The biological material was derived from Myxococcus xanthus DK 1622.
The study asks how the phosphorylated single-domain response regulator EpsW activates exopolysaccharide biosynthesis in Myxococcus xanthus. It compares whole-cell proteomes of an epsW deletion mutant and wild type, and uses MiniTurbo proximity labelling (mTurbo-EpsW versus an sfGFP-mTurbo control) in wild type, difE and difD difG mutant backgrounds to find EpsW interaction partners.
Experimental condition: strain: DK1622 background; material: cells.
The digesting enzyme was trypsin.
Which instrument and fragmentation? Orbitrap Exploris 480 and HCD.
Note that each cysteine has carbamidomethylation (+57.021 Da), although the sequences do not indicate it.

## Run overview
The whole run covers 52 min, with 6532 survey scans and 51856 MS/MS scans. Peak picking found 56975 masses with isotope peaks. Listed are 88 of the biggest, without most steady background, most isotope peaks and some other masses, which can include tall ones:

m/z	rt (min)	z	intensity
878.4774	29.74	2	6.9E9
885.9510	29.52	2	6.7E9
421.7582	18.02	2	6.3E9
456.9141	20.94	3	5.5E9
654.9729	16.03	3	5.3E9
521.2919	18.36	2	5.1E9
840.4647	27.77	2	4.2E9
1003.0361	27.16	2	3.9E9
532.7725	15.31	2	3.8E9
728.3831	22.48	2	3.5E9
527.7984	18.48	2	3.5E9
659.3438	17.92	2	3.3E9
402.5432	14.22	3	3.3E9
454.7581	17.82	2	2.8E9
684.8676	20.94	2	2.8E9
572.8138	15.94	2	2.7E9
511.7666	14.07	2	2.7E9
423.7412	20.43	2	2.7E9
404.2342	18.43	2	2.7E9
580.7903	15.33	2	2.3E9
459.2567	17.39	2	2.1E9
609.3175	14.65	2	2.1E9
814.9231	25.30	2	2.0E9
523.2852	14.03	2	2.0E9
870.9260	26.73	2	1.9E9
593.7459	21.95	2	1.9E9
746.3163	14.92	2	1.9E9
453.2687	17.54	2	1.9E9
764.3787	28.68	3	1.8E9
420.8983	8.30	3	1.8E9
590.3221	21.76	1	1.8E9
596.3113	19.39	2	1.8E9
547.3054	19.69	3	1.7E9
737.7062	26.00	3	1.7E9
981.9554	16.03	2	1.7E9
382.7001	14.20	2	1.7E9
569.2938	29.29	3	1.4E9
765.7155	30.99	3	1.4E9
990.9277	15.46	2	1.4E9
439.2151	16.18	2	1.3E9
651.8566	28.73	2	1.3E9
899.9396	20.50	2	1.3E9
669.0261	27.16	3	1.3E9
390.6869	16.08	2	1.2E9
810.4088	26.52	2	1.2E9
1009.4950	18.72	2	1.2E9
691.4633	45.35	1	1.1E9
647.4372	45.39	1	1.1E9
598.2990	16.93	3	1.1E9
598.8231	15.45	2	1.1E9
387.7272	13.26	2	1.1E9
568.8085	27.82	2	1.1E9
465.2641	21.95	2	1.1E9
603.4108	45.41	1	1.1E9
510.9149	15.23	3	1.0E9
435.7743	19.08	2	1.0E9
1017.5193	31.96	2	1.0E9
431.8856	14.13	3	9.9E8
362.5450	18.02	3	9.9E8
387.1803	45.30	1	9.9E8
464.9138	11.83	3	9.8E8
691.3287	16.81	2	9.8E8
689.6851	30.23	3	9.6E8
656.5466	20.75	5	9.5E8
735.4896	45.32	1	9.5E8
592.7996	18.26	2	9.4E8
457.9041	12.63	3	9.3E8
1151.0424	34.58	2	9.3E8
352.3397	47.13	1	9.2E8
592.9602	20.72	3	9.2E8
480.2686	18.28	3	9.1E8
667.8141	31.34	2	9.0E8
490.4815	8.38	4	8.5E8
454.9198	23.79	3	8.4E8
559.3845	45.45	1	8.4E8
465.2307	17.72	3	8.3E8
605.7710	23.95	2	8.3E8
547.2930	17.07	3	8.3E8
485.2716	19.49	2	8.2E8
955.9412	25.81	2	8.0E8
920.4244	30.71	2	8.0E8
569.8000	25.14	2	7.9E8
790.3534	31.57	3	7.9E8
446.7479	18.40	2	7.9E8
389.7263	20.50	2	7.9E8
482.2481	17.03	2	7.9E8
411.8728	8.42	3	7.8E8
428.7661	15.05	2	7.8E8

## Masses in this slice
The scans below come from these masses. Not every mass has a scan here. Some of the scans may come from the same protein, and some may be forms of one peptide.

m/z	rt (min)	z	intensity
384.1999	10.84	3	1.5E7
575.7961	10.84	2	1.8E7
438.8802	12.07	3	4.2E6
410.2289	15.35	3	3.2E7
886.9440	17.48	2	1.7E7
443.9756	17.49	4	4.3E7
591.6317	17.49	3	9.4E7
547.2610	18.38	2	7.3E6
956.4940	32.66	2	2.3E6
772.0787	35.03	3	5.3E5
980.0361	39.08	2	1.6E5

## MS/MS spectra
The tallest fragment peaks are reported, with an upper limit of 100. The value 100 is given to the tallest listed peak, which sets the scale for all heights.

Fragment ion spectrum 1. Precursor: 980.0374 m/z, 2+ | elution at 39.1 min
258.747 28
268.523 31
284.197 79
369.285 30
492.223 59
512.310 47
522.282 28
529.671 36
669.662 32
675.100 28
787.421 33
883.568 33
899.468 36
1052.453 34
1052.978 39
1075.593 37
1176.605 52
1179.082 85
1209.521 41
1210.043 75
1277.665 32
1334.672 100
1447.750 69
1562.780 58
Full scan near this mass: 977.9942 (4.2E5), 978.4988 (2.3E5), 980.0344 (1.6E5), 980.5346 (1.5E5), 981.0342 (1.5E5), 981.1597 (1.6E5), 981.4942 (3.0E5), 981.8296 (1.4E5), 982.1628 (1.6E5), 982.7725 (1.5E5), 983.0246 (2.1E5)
Explained peaks: 492.223 [y4]; 1176.605 [y11]; 1277.665 [y12]; 1334.672 [y13]; 1447.750 [y14]; 1562.780 [y15]; 284.197 [b3]; 512.310 [b5]
Best hit: IIGIDLGTTNSVVAIMEGR
Reliability: high, 90%

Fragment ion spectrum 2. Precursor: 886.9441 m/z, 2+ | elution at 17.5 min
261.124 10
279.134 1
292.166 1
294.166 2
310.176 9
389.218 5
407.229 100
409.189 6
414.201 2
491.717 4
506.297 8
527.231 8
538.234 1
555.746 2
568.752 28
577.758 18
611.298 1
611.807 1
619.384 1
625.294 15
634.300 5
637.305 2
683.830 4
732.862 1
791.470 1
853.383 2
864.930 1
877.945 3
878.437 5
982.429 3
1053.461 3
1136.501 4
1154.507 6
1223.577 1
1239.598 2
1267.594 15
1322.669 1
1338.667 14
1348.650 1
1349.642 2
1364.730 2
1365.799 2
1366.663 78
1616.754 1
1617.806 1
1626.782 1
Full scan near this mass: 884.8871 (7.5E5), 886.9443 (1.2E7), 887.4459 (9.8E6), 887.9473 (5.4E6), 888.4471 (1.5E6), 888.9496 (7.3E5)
Explained peaks: 310.176 [y2]; 407.229 [y3]; 506.297 [y4]; 619.384 [y5]; 791.470 [y7]; 294.166 [b2]; 409.189 [b3]; 538.234 [b4]; 637.305 [b5]; 853.383 [b7]; 982.429 [b8]; 491.717 [b8²⁺]; 1053.461 [b9]; 527.231 [b9²⁺]; 1154.507 [b10]; 577.758 [b10²⁺]; 1267.594 [b11]; 634.300 [b11²⁺]; 1366.663 [b12]; 683.830 [b12²⁺]; 1626.782 [b14]; 292.166 [y2-H2O]; 389.218 [y3-H2O]; 1136.501 [b10-H2O]; 568.752 [b10-H2O²⁺]; 625.294 [b11-H2O²⁺]; 1348.650 [b12-H2O]; 1349.642 [b12-NH3]; 1239.598 [a11]; 1338.667 [a12]; 877.945 [precursor-H2O²⁺]; 878.437 [precursor-NH3²⁺]; 261.124 [int. PY]
Best hit: RHDEVSEEATLVPYK
Reliability: very high, 99%

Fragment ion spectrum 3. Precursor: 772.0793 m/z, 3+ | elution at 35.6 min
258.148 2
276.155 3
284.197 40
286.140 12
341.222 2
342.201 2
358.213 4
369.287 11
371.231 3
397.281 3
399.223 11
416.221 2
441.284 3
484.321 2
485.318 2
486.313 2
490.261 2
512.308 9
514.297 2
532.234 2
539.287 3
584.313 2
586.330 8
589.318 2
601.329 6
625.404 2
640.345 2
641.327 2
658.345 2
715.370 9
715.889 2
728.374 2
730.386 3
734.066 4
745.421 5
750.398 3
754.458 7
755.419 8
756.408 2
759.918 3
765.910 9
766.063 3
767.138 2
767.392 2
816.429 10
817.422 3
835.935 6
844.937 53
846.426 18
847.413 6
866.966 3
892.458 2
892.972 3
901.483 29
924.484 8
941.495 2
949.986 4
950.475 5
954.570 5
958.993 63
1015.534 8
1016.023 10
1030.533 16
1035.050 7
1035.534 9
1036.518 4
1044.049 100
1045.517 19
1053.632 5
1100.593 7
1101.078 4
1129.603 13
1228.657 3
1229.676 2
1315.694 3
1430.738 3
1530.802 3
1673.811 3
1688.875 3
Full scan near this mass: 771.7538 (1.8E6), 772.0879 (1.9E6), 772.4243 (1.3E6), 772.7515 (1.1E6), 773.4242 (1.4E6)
Explained peaks: 586.330 [y5]; 715.370 [y6]; 846.426 [y7]; 1030.533 [y9]; 1129.603 [y10]; 1228.657 [y11]; 1315.694 [y12]; 658.345 [y12²⁺]; 1530.802 [y14]; 765.910 [y14²⁺]; 816.429 [y15²⁺]; 1688.875 [y16]; 844.937 [y16²⁺]; 901.483 [y17²⁺]; 958.993 [y18²⁺]; 1015.534 [y19²⁺]; 1044.049 [y20²⁺]; 1100.593 [y21²⁺]; 284.197 [b3]; 397.281 [b4]; 512.308 [b5]; 625.404 [b6]; 1035.534 [b20²⁺]; 941.495 [y8-H2O]; 835.935 [y16-H2O²⁺]; 892.458 [y17-H2O²⁺]; 892.972 [y17-NH3²⁺]; 949.986 [y18-H2O²⁺]; 950.475 [y18-NH3²⁺]; 1035.050 [y20-H2O²⁺]; 369.287 [a4]; 286.140 [int. GID]; 342.201 [int. IDL]; 399.223 [int. IGID]
Best hit: IIGIDLGTTNSVVAIMEGREPK isolated at M+1
Reliability: high, 90%

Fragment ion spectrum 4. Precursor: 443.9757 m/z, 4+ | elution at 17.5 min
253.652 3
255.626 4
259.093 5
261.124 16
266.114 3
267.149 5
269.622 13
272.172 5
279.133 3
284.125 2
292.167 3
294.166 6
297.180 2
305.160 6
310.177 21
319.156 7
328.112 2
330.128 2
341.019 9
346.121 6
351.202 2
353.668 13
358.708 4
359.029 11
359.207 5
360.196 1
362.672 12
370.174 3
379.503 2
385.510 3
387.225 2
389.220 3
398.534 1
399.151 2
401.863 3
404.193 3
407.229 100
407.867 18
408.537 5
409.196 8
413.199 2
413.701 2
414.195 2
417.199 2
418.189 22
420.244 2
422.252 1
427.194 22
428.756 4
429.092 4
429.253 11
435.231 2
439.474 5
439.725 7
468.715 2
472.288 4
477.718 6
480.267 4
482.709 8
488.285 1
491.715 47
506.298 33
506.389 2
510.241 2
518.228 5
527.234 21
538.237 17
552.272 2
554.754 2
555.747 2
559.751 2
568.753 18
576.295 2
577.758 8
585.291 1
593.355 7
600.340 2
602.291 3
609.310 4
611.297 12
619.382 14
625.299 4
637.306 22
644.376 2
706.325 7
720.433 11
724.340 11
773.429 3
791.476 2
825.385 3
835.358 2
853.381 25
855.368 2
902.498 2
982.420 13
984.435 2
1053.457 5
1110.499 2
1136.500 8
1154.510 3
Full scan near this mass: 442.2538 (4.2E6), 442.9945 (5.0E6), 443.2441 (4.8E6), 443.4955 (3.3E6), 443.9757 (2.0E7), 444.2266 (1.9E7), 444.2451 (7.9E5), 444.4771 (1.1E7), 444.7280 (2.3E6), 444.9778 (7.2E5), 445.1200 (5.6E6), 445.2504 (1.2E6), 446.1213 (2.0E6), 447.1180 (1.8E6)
Same neutral mass as scan 2, in a different charge state and at about the same time. Shared peaks include scan 2's b9, b9²⁺, b10, b10²⁺, y2, y3, y4 and y5.
Explained peaks: 310.177 [y2]; 407.229 [y3]; 506.298 [y4]; 253.652 [y4²⁺]; 619.382 [y5]; 720.433 [y6]; 294.166 [b2]; 409.196 [b3]; 538.237 [b4]; 269.622 [b4²⁺]; 637.306 [b5]; 319.156 [b5²⁺]; 724.340 [b6]; 362.672 [b6²⁺]; 853.381 [b7]; 427.194 [b7²⁺]; 982.420 [b8]; 491.715 [b8²⁺]; 1053.457 [b9]; 527.234 [b9²⁺]; 1154.510 [b10]; 577.758 [b10²⁺]; 385.510 [b10³⁺]; 292.167 [y2-H2O]; 389.220 [y3-H2O]; 488.285 [y4-H2O]; 902.498 [y8-H2O]; 706.325 [b6-H2O]; 353.668 [b6-H2O²⁺]; 418.189 [b7-H2O²⁺]; 482.709 [b8-H2O²⁺]; 518.228 [b9-H2O²⁺]; 1136.500 [b10-H2O]; 568.753 [b10-H2O²⁺]; 625.299 [b11-H2O²⁺]; 510.241 [a4]; 609.310 [a5]; 825.385 [a7]; 439.474 [precursor-H2O⁴⁺]; 259.093 [int. EE]; 261.124 [int. PY]; 330.128 [int. EEA]; 439.725 [precursor-H2O⁴⁺ iso1]
Best hit: RHDEVSEEATLVPYK
Reliability: very high, 99%

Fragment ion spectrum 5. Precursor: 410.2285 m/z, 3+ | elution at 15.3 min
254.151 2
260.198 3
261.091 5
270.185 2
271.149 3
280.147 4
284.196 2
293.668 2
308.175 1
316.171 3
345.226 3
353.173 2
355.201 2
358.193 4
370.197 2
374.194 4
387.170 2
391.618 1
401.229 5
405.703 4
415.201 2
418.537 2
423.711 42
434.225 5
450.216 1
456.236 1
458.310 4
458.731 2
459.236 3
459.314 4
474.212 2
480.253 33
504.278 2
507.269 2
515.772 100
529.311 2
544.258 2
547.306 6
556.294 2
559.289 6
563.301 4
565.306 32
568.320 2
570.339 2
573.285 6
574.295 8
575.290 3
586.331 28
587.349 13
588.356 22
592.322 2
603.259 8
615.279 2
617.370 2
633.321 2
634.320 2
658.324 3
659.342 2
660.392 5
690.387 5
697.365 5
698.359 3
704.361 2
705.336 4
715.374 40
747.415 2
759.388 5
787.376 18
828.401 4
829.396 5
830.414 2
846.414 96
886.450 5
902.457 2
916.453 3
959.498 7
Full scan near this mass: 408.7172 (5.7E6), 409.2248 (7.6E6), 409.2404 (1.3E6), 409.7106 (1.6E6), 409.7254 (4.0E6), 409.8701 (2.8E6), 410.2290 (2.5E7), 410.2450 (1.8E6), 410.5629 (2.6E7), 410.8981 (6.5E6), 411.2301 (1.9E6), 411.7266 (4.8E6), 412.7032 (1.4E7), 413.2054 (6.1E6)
Explained peaks: 529.311 [y4]; 586.331 [y5]; 293.668 [y5²⁺]; 715.374 [y6]; 358.193 [y6²⁺]; 846.414 [y7]; 423.711 [y7²⁺]; 959.498 [y8]; 480.253 [y8²⁺]; 515.772 [y9²⁺]; 565.306 [y10²⁺]; 270.185 [b3]; 355.201 [y3-H2O]; 568.320 [y5-H2O]; 697.365 [y6-H2O]; 828.401 [y7-H2O]; 829.396 [y7-NH3]; 415.201 [y7-NH3²⁺]; 261.091 [int. ME]; 284.196 [int. VAI]; 316.171 [int. AIM]; 474.212 [int. MEGR]
Best hit: VVAIMEGREPK
Reliability: very high, 99%

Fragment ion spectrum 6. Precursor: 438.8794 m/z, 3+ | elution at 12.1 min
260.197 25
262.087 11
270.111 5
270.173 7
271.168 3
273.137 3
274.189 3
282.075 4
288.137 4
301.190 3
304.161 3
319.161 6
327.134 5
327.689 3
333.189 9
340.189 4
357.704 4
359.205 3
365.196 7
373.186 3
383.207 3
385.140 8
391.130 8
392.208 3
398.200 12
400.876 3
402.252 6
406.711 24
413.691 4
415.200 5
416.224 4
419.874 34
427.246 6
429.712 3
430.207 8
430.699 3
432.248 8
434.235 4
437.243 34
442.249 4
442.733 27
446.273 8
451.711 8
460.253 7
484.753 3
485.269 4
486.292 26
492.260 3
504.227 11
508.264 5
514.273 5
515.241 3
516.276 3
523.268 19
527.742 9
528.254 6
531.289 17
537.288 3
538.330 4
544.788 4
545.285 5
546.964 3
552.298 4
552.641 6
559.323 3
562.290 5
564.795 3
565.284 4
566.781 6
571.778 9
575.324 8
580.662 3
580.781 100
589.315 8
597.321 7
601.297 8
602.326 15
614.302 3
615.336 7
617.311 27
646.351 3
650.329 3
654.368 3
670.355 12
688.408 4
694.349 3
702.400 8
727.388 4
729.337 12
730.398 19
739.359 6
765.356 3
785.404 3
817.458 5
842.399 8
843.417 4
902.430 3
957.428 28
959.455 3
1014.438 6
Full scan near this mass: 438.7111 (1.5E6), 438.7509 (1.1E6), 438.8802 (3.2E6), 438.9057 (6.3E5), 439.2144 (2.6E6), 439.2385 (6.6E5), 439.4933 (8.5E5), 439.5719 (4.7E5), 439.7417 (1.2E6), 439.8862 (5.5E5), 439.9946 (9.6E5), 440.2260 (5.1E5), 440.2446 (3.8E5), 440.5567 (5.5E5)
Explained peaks: 319.161 [y3]; 432.248 [y4]; 646.351 [y6]; 437.243 [y8²⁺]; 523.268 [y10²⁺]; 580.781 [y11²⁺]; 419.874 [y12³⁺]; 270.111 [b3]; 327.134 [b4]; 785.404 [y7-NH3]; 571.778 [y11-H2O²⁺]
Best hit: GPN[Deamidated]GDARVDIDGK
Reliability: very high, 98%

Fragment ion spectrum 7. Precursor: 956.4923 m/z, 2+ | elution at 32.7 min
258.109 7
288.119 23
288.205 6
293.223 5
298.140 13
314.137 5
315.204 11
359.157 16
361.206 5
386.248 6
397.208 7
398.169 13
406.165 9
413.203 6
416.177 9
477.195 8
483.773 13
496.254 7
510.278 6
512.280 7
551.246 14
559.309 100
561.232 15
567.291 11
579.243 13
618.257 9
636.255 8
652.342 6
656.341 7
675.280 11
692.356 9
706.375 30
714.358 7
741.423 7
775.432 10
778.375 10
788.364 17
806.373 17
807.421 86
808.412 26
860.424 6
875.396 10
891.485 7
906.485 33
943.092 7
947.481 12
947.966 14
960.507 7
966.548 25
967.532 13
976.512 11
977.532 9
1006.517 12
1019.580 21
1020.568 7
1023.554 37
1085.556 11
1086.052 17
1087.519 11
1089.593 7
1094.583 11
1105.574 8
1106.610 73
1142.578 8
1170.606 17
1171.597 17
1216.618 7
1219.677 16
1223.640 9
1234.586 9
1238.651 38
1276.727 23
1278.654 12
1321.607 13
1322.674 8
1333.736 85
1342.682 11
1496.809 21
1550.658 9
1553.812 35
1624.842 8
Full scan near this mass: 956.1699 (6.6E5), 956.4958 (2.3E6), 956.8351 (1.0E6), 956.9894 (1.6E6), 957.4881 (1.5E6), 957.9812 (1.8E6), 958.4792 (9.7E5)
Explained peaks: 361.206 [y3]; 559.309 [y5]; 706.375 [y6]; 807.421 [y7]; 906.485 [y8]; 1019.580 [y9]; 1106.610 [y10]; 1219.677 [y11]; 1276.727 [y12]; 1333.736 [y13]; 1496.809 [y14]; 1553.812 [y15]; 1624.842 [y16]; 288.119 [b3]; 359.157 [b4]; 416.177 [b5]; 579.243 [b6]; 636.255 [b7]; 806.373 [b9]; 1105.574 [b12]; 1089.593 [y10-NH3]; 398.169 [b5-H2O]; 561.232 [b6-H2O]; 618.257 [b7-H2O]; 675.280 [b8-H2O]; 788.364 [b9-H2O]; 875.396 [b10-H2O]; 551.246 [a6]; 778.375 [a9]; 947.481 [precursor-H2O²⁺]; 947.966 [precursor-NH3²⁺]; 258.109 [int. GEA]; 314.137 [int. PTD]; 413.203 [int. PTDV]
Best hit: TGEAGYGGISLVTFPTDVK
Reliability: very high, 99%

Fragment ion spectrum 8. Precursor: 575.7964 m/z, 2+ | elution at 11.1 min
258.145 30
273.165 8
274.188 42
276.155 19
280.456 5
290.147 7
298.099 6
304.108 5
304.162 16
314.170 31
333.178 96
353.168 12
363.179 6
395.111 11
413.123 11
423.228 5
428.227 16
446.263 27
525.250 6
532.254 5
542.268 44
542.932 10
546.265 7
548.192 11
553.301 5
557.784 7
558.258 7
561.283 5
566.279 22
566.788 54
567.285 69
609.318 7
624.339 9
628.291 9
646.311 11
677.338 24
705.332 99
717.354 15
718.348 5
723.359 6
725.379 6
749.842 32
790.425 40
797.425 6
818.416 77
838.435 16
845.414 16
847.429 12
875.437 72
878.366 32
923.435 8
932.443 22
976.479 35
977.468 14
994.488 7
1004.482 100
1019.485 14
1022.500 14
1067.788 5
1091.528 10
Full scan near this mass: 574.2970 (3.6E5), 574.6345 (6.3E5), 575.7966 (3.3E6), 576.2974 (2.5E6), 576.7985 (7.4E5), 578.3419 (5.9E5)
Explained peaks: 276.155 [y2]; 333.178 [y3]; 446.263 [y4]; 609.318 [y5]; 723.359 [y6]; 923.435 [y8]; 994.488 [y9]; 428.227 [b4]; 542.268 [b5]; 705.332 [b6]; 353.168 [b6²⁺]; 818.416 [b7]; 875.437 [b8]; 1004.482 [b9]; 258.145 [y2-H2O]; 976.479 [y9-H2O]; 977.468 [y9-NH3]; 525.250 [b5-NH3]; 677.338 [a6]; 790.425 [a7]; 566.788 [precursor-H2O²⁺]; 567.285 [precursor-NH3²⁺]
Best hit: RAAENYLGEK
Reliability: very high, 99%

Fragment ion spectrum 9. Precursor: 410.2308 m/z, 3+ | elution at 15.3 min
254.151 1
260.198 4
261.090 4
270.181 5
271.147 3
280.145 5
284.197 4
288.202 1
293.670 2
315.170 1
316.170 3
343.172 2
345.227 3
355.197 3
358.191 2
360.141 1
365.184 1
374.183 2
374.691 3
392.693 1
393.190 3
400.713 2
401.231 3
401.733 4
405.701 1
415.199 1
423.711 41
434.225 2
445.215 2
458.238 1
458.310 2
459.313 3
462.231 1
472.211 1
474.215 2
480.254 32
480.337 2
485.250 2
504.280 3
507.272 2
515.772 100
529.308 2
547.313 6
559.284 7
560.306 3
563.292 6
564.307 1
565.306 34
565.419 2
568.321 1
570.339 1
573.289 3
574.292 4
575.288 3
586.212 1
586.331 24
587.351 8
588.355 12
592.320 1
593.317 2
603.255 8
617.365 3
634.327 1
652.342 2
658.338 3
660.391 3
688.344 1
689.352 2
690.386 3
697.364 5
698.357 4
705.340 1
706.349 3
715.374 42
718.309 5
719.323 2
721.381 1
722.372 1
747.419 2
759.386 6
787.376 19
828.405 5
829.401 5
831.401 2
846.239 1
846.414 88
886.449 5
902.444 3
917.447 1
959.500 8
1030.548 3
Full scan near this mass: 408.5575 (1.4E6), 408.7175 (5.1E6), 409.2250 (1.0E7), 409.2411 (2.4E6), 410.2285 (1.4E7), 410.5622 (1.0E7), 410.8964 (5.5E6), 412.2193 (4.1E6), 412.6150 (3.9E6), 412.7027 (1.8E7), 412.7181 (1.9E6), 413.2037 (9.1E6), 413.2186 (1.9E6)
Same precursor as scan 5 and at about the same time. Shared peaks include that scan's y6, y6²⁺, y7, y7²⁺, y8, y8²⁺, y9²⁺ and y10²⁺.
Explained peaks: 529.308 [y4]; 586.331 [y5]; 293.670 [y5²⁺]; 715.374 [y6]; 358.191 [y6²⁺]; 846.414 [y7]; 423.711 [y7²⁺]; 959.500 [y8]; 480.254 [y8²⁺]; 515.772 [y9²⁺]; 565.306 [y10²⁺]; 270.181 [b3]; 355.197 [y3-H2O]; 568.321 [y5-H2O]; 697.364 [y6-H2O]; 828.405 [y7-H2O]; 415.199 [y7-NH3²⁺]; 261.090 [int. ME]; 284.197 [int. VAI]; 316.170 [int. AIM]; 343.172 [int. EGR]; 445.215 [int. AIME]; 474.215 [int. MEGR]; 829.401 [y7-H2O iso1]
Best hit: VVAIMEGREPK
Reliability: high, 90%

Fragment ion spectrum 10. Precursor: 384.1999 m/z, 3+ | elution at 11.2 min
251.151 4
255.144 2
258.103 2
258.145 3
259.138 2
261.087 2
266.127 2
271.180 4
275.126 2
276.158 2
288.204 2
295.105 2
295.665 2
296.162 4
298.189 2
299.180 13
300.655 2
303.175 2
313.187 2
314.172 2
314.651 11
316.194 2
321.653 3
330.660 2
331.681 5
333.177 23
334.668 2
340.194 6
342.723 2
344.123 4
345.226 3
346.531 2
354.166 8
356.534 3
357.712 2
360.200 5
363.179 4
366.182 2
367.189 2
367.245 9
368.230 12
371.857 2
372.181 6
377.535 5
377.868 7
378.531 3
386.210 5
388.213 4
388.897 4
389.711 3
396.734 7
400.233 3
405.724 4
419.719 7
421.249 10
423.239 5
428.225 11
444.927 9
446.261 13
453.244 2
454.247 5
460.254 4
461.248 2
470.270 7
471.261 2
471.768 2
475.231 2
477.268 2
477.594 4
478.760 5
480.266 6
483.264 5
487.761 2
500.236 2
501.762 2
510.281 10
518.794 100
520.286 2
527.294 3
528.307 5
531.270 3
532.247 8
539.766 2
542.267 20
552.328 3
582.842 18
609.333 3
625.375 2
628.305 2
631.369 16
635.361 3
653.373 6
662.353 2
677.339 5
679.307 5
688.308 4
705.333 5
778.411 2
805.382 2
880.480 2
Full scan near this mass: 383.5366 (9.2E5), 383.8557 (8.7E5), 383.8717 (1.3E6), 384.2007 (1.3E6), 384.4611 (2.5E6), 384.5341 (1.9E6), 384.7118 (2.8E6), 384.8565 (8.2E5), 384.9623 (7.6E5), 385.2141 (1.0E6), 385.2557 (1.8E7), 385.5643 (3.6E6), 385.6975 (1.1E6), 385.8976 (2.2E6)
Same neutral mass as scan 8, at another charge and at about the same time. Recurring here: that scan's b4, b5, b6, y2, y3 and y4.
Explained peaks: 276.158 [y2]; 333.177 [y3]; 446.261 [y4]; 299.180 [b3]; 428.225 [b4]; 542.267 [b5]; 705.333 [b6]; 258.145 [y2-H2O]; 296.162 [y5-H2O²⁺]; 688.308 [b6-NH3]; 400.233 [a4]; 677.339 [a6]
Best hit: RAAENYLGEK
Reliability: very high, 99%

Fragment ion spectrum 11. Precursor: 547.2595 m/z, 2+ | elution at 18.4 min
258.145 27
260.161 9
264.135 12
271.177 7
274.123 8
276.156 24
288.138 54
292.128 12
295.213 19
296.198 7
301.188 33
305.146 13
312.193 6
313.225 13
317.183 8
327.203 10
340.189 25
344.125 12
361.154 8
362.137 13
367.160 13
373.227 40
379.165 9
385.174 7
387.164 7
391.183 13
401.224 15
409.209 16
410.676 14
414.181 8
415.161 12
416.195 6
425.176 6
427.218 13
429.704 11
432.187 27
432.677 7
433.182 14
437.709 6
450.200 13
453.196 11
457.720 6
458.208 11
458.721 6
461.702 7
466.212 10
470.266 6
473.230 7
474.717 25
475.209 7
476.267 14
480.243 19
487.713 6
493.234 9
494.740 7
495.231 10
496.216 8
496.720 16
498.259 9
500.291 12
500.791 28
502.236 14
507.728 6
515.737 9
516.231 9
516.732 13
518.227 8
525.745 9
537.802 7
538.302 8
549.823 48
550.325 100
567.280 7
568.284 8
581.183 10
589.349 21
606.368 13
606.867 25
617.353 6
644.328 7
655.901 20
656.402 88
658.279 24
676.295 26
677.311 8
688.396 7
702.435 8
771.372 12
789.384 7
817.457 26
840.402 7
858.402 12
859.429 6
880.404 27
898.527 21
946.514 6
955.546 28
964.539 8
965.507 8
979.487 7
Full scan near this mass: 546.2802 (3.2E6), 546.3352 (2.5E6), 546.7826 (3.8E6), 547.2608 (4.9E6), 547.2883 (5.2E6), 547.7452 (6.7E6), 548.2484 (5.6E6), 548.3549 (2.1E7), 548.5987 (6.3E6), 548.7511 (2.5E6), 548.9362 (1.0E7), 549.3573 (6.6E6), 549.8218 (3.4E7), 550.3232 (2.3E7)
Explained peaks: 305.146 [y3]; 644.328 [y6]; 292.128 [b2]; 379.165 [b3]; 450.200 [b4]; 676.295 [b6]; 789.384 [b7]; 274.123 [b2-H2O]; 361.154 [b3-H2O]; 362.137 [b3-NH3]; 432.187 [b4-H2O]; 658.279 [b6-H2O]; 771.372 [b7-H2O]; 858.402 [b8-H2O]; 264.135 [a2]
Best hit: QYSAPEISAQ
Reliability: low, 60%

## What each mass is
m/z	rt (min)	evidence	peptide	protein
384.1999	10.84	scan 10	RAAENYLGEK	dnaK
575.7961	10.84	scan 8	RAAENYLGEK	dnaK
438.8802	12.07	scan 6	GPN[Deamidated]GDARVDIDGK	dnaK
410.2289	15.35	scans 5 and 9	VVAIMEGREPK	dnaK
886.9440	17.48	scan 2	RHDEVSEEATLVPYK	dnaK
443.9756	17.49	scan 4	RHDEVSEEATLVPYK	dnaK
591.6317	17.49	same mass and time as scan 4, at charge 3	RHDEVSEEATLVPYK	dnaK
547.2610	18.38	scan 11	QYSAPEISAQ (uncertain)	dnaK, if the peptide is right
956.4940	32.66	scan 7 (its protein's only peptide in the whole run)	TGEAGYGGISLVTFPTDVK	Acyl-CoA dehydrogenase (Q1D845) (rests on one peptide)
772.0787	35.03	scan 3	IIGIDLGTTNSVVAIMEGREPK isolated at M+1	dnaK
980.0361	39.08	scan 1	IIGIDLGTTNSVVAIMEGR	dnaK

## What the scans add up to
- Scans 1, 2, 3, 4, 5, 6, 8, 9 and 10: 6 peptides of Chaperone protein DnaK (dnaK, Q1D7I0). These scans cover residues 4-25, 76-90, 94-106 and 123-132 of its 636 residues. Scan 11 may belong here too.